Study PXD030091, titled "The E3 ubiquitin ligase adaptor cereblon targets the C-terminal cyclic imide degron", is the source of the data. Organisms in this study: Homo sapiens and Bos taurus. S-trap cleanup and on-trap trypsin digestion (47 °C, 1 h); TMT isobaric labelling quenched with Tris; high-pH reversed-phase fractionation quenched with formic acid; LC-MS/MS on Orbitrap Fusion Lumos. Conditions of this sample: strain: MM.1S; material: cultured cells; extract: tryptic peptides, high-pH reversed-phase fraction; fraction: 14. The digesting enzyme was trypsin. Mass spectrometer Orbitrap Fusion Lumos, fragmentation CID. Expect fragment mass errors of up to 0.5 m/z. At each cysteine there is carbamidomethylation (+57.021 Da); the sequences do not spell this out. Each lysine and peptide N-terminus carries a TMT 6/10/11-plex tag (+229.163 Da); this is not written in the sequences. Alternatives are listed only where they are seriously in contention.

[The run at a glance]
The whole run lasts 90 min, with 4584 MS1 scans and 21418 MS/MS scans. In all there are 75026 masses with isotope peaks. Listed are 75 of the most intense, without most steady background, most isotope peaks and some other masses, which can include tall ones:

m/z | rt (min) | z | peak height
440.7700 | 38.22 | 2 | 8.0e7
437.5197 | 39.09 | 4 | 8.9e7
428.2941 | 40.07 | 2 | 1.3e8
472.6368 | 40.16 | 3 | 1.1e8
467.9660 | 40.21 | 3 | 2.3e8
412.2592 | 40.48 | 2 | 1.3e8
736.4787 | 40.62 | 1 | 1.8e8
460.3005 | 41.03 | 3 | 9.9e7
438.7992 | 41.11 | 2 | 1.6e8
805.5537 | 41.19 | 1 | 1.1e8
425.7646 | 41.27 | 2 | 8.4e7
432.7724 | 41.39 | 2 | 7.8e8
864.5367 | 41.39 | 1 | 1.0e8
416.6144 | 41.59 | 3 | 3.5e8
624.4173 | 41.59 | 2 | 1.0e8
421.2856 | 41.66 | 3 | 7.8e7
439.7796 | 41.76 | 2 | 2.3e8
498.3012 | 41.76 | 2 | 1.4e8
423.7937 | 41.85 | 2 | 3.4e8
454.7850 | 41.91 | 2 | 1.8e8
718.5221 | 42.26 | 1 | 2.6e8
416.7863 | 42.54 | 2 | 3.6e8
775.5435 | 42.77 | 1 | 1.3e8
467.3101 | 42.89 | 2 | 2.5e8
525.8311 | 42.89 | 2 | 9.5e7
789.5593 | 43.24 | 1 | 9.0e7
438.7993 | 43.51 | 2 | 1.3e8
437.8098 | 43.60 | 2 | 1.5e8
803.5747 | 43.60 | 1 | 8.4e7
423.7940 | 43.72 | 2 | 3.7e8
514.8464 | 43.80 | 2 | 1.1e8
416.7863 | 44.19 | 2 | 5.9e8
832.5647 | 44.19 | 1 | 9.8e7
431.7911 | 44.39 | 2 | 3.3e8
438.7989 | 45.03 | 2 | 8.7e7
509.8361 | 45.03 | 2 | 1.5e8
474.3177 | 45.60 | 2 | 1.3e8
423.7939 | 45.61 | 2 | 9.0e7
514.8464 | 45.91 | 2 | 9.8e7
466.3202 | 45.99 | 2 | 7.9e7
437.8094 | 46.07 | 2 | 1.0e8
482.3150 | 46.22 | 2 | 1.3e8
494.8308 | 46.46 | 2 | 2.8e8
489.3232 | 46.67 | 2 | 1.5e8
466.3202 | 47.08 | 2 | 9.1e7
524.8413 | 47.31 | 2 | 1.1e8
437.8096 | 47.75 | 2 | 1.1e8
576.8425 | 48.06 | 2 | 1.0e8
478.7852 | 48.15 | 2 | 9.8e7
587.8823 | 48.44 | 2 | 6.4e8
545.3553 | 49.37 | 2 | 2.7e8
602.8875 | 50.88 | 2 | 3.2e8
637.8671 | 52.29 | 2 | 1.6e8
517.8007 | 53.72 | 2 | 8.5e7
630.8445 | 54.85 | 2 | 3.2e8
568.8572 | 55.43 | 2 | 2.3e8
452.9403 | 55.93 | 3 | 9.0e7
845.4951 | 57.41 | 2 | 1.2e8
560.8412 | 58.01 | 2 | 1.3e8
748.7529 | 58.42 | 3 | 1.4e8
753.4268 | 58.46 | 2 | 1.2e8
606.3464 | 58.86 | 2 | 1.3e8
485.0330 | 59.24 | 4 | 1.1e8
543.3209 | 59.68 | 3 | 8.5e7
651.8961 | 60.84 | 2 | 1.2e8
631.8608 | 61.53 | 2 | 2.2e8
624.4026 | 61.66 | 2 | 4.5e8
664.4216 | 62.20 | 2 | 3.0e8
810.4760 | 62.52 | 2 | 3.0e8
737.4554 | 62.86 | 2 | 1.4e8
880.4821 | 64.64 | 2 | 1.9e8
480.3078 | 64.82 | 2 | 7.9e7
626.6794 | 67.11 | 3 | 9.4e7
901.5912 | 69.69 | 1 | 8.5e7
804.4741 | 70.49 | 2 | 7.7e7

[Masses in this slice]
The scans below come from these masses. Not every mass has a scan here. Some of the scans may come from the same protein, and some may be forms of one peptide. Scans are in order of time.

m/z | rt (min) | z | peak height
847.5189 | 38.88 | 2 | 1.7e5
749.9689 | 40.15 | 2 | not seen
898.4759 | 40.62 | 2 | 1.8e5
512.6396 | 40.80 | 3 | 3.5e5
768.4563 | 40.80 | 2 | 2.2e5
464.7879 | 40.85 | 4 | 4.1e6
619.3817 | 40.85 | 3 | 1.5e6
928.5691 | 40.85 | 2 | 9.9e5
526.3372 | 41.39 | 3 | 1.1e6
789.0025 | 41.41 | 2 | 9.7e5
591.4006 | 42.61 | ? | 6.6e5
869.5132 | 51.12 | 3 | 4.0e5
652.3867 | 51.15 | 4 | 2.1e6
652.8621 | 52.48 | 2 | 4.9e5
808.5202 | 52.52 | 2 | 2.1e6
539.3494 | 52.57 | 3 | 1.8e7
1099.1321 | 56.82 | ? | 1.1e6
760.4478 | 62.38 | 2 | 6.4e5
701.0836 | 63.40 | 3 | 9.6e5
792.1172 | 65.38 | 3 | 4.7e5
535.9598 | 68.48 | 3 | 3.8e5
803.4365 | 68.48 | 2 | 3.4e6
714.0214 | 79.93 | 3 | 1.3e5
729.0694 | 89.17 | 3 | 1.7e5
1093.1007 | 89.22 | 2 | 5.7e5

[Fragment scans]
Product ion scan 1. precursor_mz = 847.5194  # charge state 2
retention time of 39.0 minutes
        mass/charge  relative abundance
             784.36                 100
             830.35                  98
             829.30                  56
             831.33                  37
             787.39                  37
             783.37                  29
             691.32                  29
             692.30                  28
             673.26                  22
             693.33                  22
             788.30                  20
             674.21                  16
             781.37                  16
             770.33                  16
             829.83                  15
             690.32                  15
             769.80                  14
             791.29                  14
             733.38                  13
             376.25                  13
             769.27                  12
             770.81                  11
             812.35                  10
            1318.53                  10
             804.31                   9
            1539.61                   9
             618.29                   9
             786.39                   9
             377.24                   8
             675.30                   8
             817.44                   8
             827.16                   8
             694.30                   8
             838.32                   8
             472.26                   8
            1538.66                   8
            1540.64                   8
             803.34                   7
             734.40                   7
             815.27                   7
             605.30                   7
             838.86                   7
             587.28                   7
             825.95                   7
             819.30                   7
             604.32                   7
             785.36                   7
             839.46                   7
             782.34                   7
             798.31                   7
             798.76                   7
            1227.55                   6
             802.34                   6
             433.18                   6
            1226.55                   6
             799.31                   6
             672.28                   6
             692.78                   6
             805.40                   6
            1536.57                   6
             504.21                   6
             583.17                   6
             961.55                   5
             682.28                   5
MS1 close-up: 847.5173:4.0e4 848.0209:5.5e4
Interpreted peaks: 376.25 is y1, 604.32 is y3, 961.55 is y4, 1226.55 is y6, 605.30 is b3, 733.38 is b4, 1318.53 is b7, 838.32 is parent-H2O^2, 734.40 is b4 13C
Putative peptide: THHQKVEK
Match confidence: fairly high, 90%
Source protein: Ribosome-binding protein 1 (RRBP1, Q9P2E9)

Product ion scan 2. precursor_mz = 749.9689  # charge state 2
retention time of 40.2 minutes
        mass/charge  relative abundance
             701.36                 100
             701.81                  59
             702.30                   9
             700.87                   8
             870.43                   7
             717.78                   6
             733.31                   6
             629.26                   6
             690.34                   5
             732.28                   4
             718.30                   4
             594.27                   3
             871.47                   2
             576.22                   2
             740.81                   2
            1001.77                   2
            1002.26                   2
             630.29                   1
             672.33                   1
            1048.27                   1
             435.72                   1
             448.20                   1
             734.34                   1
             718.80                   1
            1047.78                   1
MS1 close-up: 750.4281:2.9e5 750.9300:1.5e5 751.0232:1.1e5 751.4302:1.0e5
Interpreted peaks: 733.31 is y2, 870.43 is y3, 629.26 is b4, 630.29 is b4 13C, 734.34 is y2 13C, 871.47 is y3 13C
Putative peptide: NVADHKK
Match confidence: fairly high, 90%
Source protein: Histone deacetylase 2 (HDAC2, Q92769)

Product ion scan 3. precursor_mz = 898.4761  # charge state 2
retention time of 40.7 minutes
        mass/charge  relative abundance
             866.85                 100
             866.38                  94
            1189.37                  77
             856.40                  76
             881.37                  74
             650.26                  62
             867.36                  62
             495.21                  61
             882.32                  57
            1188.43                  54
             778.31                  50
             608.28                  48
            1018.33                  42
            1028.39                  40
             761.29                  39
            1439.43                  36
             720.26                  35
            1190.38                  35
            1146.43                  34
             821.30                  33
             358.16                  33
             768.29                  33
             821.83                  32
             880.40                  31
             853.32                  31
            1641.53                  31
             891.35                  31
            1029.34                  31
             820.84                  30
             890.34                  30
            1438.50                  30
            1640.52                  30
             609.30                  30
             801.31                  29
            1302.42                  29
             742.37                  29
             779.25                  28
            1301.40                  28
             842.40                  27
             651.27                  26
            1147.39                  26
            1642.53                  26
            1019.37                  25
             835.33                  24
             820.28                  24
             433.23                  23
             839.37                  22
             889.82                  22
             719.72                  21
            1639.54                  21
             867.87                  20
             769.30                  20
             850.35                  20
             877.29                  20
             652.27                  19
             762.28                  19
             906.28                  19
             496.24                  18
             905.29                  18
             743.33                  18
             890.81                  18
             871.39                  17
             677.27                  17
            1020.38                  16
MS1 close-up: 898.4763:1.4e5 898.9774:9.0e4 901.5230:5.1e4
Interpreted peaks: 433.23 is y2, 650.26 is y4, 778.31 is y5, 891.35 is y6, 1028.39 is y7, 1188.43 is y8, 1438.50 is y10, 720.26 is y10^2, 358.16 is b1, 495.21 is b2, 608.28 is b3, 768.29 is b4, 905.29 is b5, 1018.33 is b6, 1146.43 is b7, 890.34 is parent-NH3^2, 496.24 is b2 13C, 769.30 is b4 13C, 779.25 is y5 13C, 1019.37 is b6 13C, 1029.34 is y7 13C, 1147.39 is b7 13C
Putative peptide: QHICHIQGCGK
Match confidence: high, 99%
Source protein: Transcription factor Sp1 (SP1, P08047)

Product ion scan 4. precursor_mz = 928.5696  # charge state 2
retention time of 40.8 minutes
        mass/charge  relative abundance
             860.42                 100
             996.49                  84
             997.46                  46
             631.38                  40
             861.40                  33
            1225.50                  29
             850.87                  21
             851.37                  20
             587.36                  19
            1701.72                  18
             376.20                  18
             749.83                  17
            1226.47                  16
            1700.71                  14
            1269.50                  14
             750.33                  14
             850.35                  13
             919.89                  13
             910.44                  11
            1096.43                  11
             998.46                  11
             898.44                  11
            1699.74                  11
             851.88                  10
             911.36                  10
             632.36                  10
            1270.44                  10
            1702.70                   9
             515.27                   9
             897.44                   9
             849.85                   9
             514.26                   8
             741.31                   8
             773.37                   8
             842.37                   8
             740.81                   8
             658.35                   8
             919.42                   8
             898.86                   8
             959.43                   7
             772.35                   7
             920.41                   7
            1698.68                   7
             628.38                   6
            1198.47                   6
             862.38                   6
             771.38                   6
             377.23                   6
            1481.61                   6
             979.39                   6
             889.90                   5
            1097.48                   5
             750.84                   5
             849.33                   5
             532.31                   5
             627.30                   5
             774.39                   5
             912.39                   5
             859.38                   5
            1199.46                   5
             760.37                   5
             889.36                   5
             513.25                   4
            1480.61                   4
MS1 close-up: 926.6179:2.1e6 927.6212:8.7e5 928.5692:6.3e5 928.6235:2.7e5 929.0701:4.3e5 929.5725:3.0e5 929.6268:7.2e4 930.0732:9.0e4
Interpreted peaks: 376.20 is y1, 532.31 is y2, 631.38 is y3, 760.37 is y4, 897.44 is y5, 996.49 is y6, 1198.47 is y8, 1269.50 is y9, 587.36 is b1, 658.35 is b2, 860.42 is b4, 959.43 is b5, 1096.43 is b6, 1225.50 is b7, 740.81 is b9^2, 514.26 is y2-H2O, 515.27 is y2-NH3, 979.39 is y6-NH3, 842.37 is b4-H2O, 919.42 is parent-H2O^2, 377.23 is y1 13C, 632.36 is y3 13C, 861.40 is b4 13C, 997.46 is y6 13C, 1097.48 is b6 13C, 1199.46 is y8 13C, 1226.47 is b7 13C, 1270.44 is y9 13C
Putative peptide: KASDVHEVRK
Match confidence: high, 99%
Source protein: Pyruvate kinase PKM (PKM, P14618)

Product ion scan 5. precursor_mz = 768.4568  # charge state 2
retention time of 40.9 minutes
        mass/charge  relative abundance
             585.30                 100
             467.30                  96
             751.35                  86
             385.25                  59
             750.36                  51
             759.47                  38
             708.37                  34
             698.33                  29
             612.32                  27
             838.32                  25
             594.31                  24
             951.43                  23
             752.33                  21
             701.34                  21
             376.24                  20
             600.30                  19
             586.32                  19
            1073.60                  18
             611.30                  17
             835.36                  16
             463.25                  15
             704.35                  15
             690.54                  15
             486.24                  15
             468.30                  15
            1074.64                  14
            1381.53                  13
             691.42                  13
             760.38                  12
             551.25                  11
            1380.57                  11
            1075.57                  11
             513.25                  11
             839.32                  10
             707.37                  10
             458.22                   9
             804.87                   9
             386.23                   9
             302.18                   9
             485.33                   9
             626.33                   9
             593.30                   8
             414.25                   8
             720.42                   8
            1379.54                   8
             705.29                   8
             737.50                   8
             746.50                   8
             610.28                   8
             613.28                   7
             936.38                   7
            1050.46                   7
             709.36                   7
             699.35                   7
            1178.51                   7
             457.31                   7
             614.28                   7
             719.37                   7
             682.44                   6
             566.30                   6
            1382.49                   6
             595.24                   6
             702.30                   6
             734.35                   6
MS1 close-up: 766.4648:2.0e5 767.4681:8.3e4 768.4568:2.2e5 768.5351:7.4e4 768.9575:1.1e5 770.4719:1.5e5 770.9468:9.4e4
Interpreted peaks: 376.24 is y1, 463.25 is y2, 600.30 is y3, 701.34 is y4, 838.32 is y5, 951.43 is y6, 1050.46 is y7, 1178.51 is y9, 486.24 is b4, 585.30 is b5, 698.33 is b6, 835.36 is b7, 936.38 is b8, 1073.60 is b9, 467.30 is y6-H2O^2, 458.22 is a4, 759.47 is parent-H2O^2, 586.32 is b5 13C, 699.35 is b6 13C, 702.30 is y4 13C, 839.32 is y5 13C, 1074.64 is b9 13C
Putative peptide: GAGAVIHTHSK
Match confidence: high, 99%
Source protein: Methylthioribulose-1-phosphate dehydratase (APIP, Q96GX9)

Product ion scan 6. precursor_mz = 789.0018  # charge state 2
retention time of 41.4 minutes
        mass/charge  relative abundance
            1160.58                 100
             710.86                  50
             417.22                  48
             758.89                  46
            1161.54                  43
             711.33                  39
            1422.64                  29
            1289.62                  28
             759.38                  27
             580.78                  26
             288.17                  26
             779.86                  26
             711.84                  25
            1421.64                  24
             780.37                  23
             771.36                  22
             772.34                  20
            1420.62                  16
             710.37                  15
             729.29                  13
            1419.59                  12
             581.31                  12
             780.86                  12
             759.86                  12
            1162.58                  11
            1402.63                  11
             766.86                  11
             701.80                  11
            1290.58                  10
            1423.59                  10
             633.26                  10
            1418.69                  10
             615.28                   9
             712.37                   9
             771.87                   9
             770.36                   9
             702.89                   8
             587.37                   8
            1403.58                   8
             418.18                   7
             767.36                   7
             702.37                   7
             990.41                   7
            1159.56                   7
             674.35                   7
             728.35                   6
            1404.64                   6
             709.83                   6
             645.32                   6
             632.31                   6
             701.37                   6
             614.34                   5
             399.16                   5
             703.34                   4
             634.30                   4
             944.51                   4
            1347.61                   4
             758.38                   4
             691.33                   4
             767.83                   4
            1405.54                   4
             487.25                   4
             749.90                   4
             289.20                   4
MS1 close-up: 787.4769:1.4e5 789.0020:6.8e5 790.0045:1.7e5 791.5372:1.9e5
Interpreted peaks: 288.17 is y2, 417.22 is y3, 633.26 is y5, 990.41 is y6, 587.37 is b1, 944.51 is b2, 1160.58 is b4, 580.78 is b4^2, 1289.62 is b5, 645.32 is b5^2, 1402.63 is b6, 399.16 is y3-H2O, 615.28 is y5-H2O, 779.86 is parent-H2O^2, 418.18 is y3 13C, 634.30 is y5 13C, 1161.54 is b4 13C, 1290.58 is b5 13C, 1403.58 is b6 13C
Putative peptide: KKTDELR
Match confidence: fairly high, 90%
Source protein: Protein DEK (DEK, P35659)

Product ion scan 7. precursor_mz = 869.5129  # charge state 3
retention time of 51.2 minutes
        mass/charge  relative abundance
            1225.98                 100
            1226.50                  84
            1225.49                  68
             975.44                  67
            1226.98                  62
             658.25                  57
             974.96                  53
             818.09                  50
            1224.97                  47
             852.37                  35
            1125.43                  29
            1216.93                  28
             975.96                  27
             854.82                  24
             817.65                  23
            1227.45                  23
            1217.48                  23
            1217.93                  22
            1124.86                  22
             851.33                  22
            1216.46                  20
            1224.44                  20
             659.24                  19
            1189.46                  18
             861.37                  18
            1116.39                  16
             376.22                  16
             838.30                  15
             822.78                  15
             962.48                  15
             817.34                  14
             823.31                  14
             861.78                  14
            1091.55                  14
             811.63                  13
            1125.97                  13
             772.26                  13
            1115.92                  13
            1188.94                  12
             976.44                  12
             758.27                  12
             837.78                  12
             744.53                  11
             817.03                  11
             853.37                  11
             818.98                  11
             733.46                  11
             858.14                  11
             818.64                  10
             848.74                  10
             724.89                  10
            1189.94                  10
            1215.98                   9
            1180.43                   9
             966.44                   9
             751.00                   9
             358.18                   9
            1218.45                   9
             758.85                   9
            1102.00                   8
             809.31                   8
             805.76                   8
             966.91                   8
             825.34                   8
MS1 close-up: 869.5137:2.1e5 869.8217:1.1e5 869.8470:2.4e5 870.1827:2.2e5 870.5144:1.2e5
Interpreted peaks: 376.22 is y1, 733.46 is y2, 962.48 is y4, 1091.55 is y5, 818.09 is y8^2, 975.44 is y11^2, 1125.43 is y14^2, 658.25 is b4, 772.26 is b5, 823.31 is b11^2, 966.91 is y11-NH3^2, 358.18 is b1 or y1-H2O, 861.37 is y3 or y9^2, 1116.39 is b14^2 or y14-H2O^2, 659.24 is b4 13C
Putative peptide: QGQDNLSSVKETQKK
Match confidence: high, 99%
Source protein: Endoplasmic reticulum resident protein 29 (ERP29, P30040)

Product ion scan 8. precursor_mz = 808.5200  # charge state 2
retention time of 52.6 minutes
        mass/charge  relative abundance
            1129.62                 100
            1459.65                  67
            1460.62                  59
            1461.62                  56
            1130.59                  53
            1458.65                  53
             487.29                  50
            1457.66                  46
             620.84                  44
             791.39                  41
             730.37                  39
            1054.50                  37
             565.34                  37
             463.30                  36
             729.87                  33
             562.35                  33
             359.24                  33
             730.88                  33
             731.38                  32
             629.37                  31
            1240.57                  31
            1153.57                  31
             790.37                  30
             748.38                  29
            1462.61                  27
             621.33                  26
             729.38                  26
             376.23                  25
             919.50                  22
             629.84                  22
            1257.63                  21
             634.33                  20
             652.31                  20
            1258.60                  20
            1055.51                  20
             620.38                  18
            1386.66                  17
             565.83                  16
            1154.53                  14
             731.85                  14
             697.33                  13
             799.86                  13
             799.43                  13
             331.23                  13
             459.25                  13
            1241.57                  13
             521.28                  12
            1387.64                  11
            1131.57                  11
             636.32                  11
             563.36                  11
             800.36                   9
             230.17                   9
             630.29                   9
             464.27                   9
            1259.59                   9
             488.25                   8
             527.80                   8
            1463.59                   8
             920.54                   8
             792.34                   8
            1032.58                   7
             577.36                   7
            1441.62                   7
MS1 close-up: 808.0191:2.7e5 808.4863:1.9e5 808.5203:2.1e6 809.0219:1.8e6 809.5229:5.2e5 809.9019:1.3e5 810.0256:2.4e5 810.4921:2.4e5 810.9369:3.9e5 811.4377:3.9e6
Interpreted peaks: 376.23 is y1, 463.30 is y2, 562.35 is y3, 919.50 is y4, 1032.58 is y5, 1129.62 is y6, 565.34 is y6^2, 1257.63 is y7, 629.37 is y7^2, 359.24 is b1, 487.29 is b2, 697.33 is b4, 1054.50 is b5, 527.80 is b5^2, 1153.57 is b6, 577.36 is b6^2, 1240.57 is b7, 331.23 is a1, 459.25 is a2, 799.43 is parent-H2O^2, 464.27 is y2 13C, 488.25 is b2 13C, 563.36 is y3 13C, 920.54 is y4 13C, 1055.51 is b5 13C, 1130.59 is y6 13C, 1154.53 is b6 13C, 1241.57 is b7 13C, 1258.60 is y7 13C
Putative peptide: EQPLKVSK
Match confidence: high, 99%
Source protein: Alpha-1-antiproteinase (SERPINA1, P34955, Bos taurus)

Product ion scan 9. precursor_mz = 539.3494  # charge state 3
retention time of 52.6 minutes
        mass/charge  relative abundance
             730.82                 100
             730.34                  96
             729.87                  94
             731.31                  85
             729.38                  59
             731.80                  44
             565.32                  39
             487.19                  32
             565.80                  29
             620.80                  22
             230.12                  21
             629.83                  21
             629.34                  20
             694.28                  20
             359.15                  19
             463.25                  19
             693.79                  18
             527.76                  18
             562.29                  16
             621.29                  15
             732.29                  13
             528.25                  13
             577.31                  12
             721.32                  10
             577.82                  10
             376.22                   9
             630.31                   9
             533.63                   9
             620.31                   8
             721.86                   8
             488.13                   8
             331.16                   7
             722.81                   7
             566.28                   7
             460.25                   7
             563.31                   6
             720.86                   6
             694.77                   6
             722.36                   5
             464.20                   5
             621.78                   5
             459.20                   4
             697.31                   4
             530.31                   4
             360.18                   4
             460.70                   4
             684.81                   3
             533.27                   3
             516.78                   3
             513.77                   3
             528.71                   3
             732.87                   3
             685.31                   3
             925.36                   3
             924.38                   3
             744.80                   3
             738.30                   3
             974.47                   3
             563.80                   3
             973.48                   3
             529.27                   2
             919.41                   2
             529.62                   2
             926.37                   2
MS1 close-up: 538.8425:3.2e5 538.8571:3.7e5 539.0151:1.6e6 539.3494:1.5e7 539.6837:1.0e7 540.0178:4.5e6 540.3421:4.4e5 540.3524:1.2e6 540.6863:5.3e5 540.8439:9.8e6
The same neutral mass as scan 8, at another charge and at about the same time. Shared peaks include that scan's b4, b5^2, b6^2, y1, y2, y3, y6^2 and y7^2.
Interpreted peaks: 376.22 is y1, 463.25 is y2, 562.29 is y3, 460.25 is y4^2, 516.78 is y5^2, 565.32 is y6^2, 629.83 is y7^2, 359.15 is b1, 487.19 is b2, 697.31 is b4, 527.76 is b5^2, 577.31 is b6^2, 331.16 is a1, 459.20 is a2, 533.63 is parent-H2O^3, 360.18 is b1 13C, 464.20 is y2 13C, 488.13 is b2 13C, 563.31 is y3 13C
Putative peptide: EQPLKVSK
Match confidence: high, 99%
Source protein: Alpha-1-antiproteinase (SERPINA1, P34955, Bos taurus)

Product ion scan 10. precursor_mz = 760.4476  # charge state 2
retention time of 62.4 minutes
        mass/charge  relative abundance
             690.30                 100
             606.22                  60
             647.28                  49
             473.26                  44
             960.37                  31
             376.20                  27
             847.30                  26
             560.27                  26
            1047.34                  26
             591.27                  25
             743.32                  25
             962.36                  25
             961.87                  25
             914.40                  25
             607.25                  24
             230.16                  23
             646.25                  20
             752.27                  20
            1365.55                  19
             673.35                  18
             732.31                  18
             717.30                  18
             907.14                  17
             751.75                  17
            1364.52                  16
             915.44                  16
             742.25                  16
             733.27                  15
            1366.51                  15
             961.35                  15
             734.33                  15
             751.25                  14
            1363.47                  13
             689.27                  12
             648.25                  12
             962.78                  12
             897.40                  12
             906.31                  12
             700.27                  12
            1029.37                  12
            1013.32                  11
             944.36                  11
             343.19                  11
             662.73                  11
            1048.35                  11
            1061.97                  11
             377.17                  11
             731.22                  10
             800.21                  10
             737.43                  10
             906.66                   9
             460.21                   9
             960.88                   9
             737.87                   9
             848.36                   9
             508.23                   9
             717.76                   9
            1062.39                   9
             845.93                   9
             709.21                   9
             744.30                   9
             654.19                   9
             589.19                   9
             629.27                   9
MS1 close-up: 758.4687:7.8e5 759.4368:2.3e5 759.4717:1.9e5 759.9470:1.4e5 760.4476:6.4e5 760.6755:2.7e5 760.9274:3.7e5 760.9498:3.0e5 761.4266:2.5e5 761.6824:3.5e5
Interpreted peaks: 376.20 is y1, 473.26 is y2, 560.27 is y3, 673.35 is y4, 914.40 is y6, 377.17 is b1, 606.22 is b3, 847.30 is b5, 960.37 is b6, 1047.34 is b7, 589.19 is b3-NH3, 717.30 is b4-NH3, 751.25 is parent-H2O^2, 607.25 is b3 13C, 848.36 is b5 13C, 915.44 is y6 13C, 1048.35 is b7 13C
Putative peptide: FNDQLISPK
Match confidence: high, 99%
Source protein: Glucocorticoid modulatory element-binding protein 1 (GMEB1, Q9Y692)

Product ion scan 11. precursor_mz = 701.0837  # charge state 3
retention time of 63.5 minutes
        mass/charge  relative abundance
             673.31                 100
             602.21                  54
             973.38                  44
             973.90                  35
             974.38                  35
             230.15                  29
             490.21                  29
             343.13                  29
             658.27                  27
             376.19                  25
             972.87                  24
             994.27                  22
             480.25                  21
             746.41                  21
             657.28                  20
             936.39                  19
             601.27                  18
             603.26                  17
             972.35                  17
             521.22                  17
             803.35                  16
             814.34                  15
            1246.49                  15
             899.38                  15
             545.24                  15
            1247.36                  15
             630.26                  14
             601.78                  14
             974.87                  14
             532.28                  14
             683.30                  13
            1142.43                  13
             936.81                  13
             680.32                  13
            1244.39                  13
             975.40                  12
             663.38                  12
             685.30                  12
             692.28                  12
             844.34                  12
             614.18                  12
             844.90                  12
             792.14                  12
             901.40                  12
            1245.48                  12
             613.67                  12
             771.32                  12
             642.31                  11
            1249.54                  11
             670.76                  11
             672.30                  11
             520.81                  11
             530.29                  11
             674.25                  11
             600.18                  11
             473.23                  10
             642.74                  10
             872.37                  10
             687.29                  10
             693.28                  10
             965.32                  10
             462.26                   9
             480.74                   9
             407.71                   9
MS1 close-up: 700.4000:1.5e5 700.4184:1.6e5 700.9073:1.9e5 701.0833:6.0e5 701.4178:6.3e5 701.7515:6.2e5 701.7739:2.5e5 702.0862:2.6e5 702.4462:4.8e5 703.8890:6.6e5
Interpreted peaks: 376.19 is y1, 803.35 is y5, 480.25 is y6^2, 602.21 is y8^2, 844.34 is y13^2, 901.40 is y14^2, 657.28 is b5, 899.38 is b7, 1142.43 is b9, 687.29 is y4-NH3, 473.23 is a3
Putative peptide: ALSGVLEQDRVQSLK
Match confidence: low, 55%
Not ruled out: something unlisted - low, 45%
Source protein: HBS1-like protein (HBS1L, Q9Y450), if the peptide is right

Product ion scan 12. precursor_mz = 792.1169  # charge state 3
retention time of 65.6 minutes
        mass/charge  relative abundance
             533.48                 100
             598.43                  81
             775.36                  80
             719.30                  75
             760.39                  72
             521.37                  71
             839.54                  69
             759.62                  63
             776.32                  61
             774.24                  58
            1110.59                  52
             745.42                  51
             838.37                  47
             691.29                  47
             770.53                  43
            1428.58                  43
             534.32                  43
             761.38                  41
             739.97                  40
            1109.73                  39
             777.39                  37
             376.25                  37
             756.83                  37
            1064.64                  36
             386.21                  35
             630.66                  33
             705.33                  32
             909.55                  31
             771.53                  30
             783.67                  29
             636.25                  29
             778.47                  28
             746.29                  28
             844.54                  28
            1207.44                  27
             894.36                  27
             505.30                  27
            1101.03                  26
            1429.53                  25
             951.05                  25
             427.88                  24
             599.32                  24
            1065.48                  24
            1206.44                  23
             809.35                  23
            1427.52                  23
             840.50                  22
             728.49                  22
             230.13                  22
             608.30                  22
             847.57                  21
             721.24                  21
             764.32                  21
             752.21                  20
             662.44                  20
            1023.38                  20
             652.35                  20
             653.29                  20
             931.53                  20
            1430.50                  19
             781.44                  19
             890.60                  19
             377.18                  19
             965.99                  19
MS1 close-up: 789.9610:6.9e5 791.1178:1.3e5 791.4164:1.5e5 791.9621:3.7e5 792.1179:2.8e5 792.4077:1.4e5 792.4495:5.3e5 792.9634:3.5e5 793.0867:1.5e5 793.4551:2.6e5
Interpreted peaks: 376.25 is y1, 505.30 is y2, 533.48 is y8^2, 951.05 is y15^2, 386.21 is b1, 838.37 is b5, 1064.64 is b7
Putative peptide: RSDLHLILMSATVDSEK picked at isotope +1
Match confidence: low, 40%
Not ruled out: something unlisted - low, 60%
Source protein: ATP-dependent RNA helicase DHX29 (DHX29, Q7Z478), if the peptide is right

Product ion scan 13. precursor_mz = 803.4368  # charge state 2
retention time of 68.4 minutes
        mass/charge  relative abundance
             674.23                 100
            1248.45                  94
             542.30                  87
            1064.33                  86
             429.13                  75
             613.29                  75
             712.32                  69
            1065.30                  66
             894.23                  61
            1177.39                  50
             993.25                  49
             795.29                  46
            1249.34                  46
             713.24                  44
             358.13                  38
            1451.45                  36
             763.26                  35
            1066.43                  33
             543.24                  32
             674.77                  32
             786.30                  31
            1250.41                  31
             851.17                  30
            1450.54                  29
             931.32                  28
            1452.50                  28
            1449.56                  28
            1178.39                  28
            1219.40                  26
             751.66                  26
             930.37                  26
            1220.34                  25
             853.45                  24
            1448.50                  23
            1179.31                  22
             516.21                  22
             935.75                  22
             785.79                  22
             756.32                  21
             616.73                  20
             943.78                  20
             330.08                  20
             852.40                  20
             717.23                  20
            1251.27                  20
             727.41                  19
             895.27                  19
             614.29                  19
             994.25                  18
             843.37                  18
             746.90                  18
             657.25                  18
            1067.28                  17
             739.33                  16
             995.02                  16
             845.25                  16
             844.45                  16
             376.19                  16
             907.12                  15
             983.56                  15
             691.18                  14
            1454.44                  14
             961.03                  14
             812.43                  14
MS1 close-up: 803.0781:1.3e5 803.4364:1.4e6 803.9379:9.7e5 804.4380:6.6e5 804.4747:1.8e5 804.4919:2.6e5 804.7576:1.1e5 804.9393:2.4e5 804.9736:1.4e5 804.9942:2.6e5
Interpreted peaks: 516.21 is y4, 763.26 is y6, 894.23 is y7, 993.25 is y8, 1064.33 is y9, 1177.39 is y10, 1248.45 is y11, 358.13 is b1, 429.13 is b2, 542.30 is b3, 613.29 is b4, 712.32 is b5, 843.37 is b6, 930.37 is b7, 1219.40 is b9, 330.08 is a1, 795.29 is parent-NH3^2, 543.24 is b3 13C, 614.29 is b4 13C, 895.27 is y7 13C, 994.25 is y8 13C, 1065.30 is y9 13C, 1178.39 is y10 13C, 1220.34 is b9 13C, 1249.34 is y11 13C
Putative peptide: QALAVMSCEVLR
Match confidence: high, 99%
Source protein: Coronin-7 (CORO7, P57737)

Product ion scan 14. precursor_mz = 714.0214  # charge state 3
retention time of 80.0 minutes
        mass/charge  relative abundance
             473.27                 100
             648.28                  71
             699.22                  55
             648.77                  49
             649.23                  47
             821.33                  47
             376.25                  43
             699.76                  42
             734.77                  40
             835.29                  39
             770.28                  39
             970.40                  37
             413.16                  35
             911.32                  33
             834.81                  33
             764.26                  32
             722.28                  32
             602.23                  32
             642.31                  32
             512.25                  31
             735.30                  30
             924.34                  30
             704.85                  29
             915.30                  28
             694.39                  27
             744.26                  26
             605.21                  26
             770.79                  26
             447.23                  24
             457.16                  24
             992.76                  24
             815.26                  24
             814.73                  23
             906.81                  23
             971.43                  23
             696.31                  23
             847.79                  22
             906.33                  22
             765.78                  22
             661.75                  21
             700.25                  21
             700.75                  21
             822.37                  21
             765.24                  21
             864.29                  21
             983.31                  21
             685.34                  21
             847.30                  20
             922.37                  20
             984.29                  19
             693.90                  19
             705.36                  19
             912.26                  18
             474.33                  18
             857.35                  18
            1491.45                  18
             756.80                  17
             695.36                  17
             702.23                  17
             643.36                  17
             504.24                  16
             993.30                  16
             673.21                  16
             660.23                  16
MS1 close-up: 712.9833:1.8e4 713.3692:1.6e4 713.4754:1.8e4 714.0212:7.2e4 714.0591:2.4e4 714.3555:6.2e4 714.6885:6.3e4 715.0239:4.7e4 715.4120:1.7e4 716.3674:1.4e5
Interpreted peaks: 413.16 is y3, 512.25 is y4, 649.23 is y5, 764.26 is y6, 911.32 is y7, 660.23 is y10^2, 722.28 is b4, 821.33 is b5, 922.37 is b6, 1491.45 is b10, 815.26 is b11^2, 864.29 is b12^2, 915.30 is b13^2, 983.31 is b14^2, 447.23 is y7-H2O^2, 822.37 is b5 13C, 912.26 is y7 13C
Putative peptide: IYSEVTCFFDHVTHR
Match confidence: high, 99%
Source protein: Alpha-mannosidase 2 (MAN2A1, Q16706)

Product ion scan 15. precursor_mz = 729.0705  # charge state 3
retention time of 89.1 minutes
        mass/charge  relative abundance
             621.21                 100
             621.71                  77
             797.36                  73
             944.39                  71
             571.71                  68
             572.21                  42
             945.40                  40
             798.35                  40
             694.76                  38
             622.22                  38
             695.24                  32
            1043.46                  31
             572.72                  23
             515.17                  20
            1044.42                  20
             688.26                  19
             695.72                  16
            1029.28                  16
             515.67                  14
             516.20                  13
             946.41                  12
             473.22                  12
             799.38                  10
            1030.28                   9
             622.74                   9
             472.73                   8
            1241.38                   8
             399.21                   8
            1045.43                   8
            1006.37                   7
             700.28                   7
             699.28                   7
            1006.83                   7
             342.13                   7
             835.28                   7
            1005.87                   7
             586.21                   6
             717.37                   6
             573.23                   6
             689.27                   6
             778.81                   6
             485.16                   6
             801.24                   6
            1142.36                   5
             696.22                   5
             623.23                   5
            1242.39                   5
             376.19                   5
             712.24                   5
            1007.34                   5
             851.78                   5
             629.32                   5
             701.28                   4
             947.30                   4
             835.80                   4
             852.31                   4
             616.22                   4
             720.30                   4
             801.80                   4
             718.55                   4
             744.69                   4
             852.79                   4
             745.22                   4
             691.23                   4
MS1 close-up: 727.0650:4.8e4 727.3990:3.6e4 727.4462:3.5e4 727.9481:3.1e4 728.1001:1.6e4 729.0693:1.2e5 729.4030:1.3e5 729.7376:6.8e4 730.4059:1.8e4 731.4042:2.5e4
Interpreted peaks: 516.20 is y4, 629.32 is y5, 700.28 is y6, 797.36 is y7, 399.21 is y7^2, 944.39 is y8, 473.22 is y8^2, 1043.46 is y9, 688.26 is b4, 1029.28 is b7, 515.17 is b7^2, 1142.36 is b8, 571.71 is b8^2, 1241.38 is b9, 621.21 is b9^2, 694.76 is b10^2, 778.81 is b12^2, 835.28 is b13^2, 1005.87 is b16^2, 689.27 is b4 13C, 701.28 is y6 13C, 798.35 is y7 13C, 945.40 is y8 13C, 1030.28 is b7 13C, 1044.42 is y9 13C, 1242.39 is b9 13C
Putative peptide: AINCPEDIVFPALDILR
Match confidence: high, 99%
Source protein: Phospholipase A-2-activating protein (PLAA, Q9Y263)

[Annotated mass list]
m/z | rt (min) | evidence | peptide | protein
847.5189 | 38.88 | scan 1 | THHQKVEK | RRBP1
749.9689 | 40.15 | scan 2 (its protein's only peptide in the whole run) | NVADHKK | HDAC2 (rests on one peptide)
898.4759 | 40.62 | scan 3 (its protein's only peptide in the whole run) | QHICHIQGCGK | SP1 (rests on one peptide)
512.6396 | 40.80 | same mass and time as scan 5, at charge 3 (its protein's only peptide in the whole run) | GAGAVIHTHSK | APIP (rests on one peptide)
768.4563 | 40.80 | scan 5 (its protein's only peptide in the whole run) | GAGAVIHTHSK | APIP (rests on one peptide)
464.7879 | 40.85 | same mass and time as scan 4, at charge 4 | KASDVHEVRK | PKM
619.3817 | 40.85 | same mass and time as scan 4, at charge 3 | KASDVHEVRK | PKM
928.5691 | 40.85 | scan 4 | KASDVHEVRK | PKM
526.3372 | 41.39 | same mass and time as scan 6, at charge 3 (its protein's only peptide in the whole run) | KKTDELR | DEK (rests on one peptide)
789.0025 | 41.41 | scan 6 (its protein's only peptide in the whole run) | KKTDELR | DEK (rests on one peptide)
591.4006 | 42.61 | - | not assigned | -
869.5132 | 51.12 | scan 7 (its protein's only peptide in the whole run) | QGQDNLSSVKETQKK | ERP29 (rests on one peptide)
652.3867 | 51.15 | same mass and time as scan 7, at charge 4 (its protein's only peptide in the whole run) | QGQDNLSSVKETQKK | ERP29 (rests on one peptide)
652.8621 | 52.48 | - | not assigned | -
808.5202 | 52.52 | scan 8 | EQPLKVSK | SERPINA1
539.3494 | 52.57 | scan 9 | EQPLKVSK | SERPINA1
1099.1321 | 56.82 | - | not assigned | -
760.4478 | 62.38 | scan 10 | FNDQLISPK | GMEB1
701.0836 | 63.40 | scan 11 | ALSGVLEQDRVQSLK (uncertain) | HBS1L, if the peptide is right
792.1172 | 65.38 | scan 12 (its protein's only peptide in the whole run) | RSDLHLILMSATVDSEK picked at isotope +1 (only a guess) | DHX29, if the peptide is right (rests on one peptide)
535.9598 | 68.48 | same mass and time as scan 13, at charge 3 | QALAVMSCEVLR | CORO7
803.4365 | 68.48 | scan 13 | QALAVMSCEVLR | CORO7
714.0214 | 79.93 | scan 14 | IYSEVTCFFDHVTHR | MAN2A1
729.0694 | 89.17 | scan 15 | AINCPEDIVFPALDILR | PLAA
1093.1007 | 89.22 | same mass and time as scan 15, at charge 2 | AINCPEDIVFPALDILR | PLAA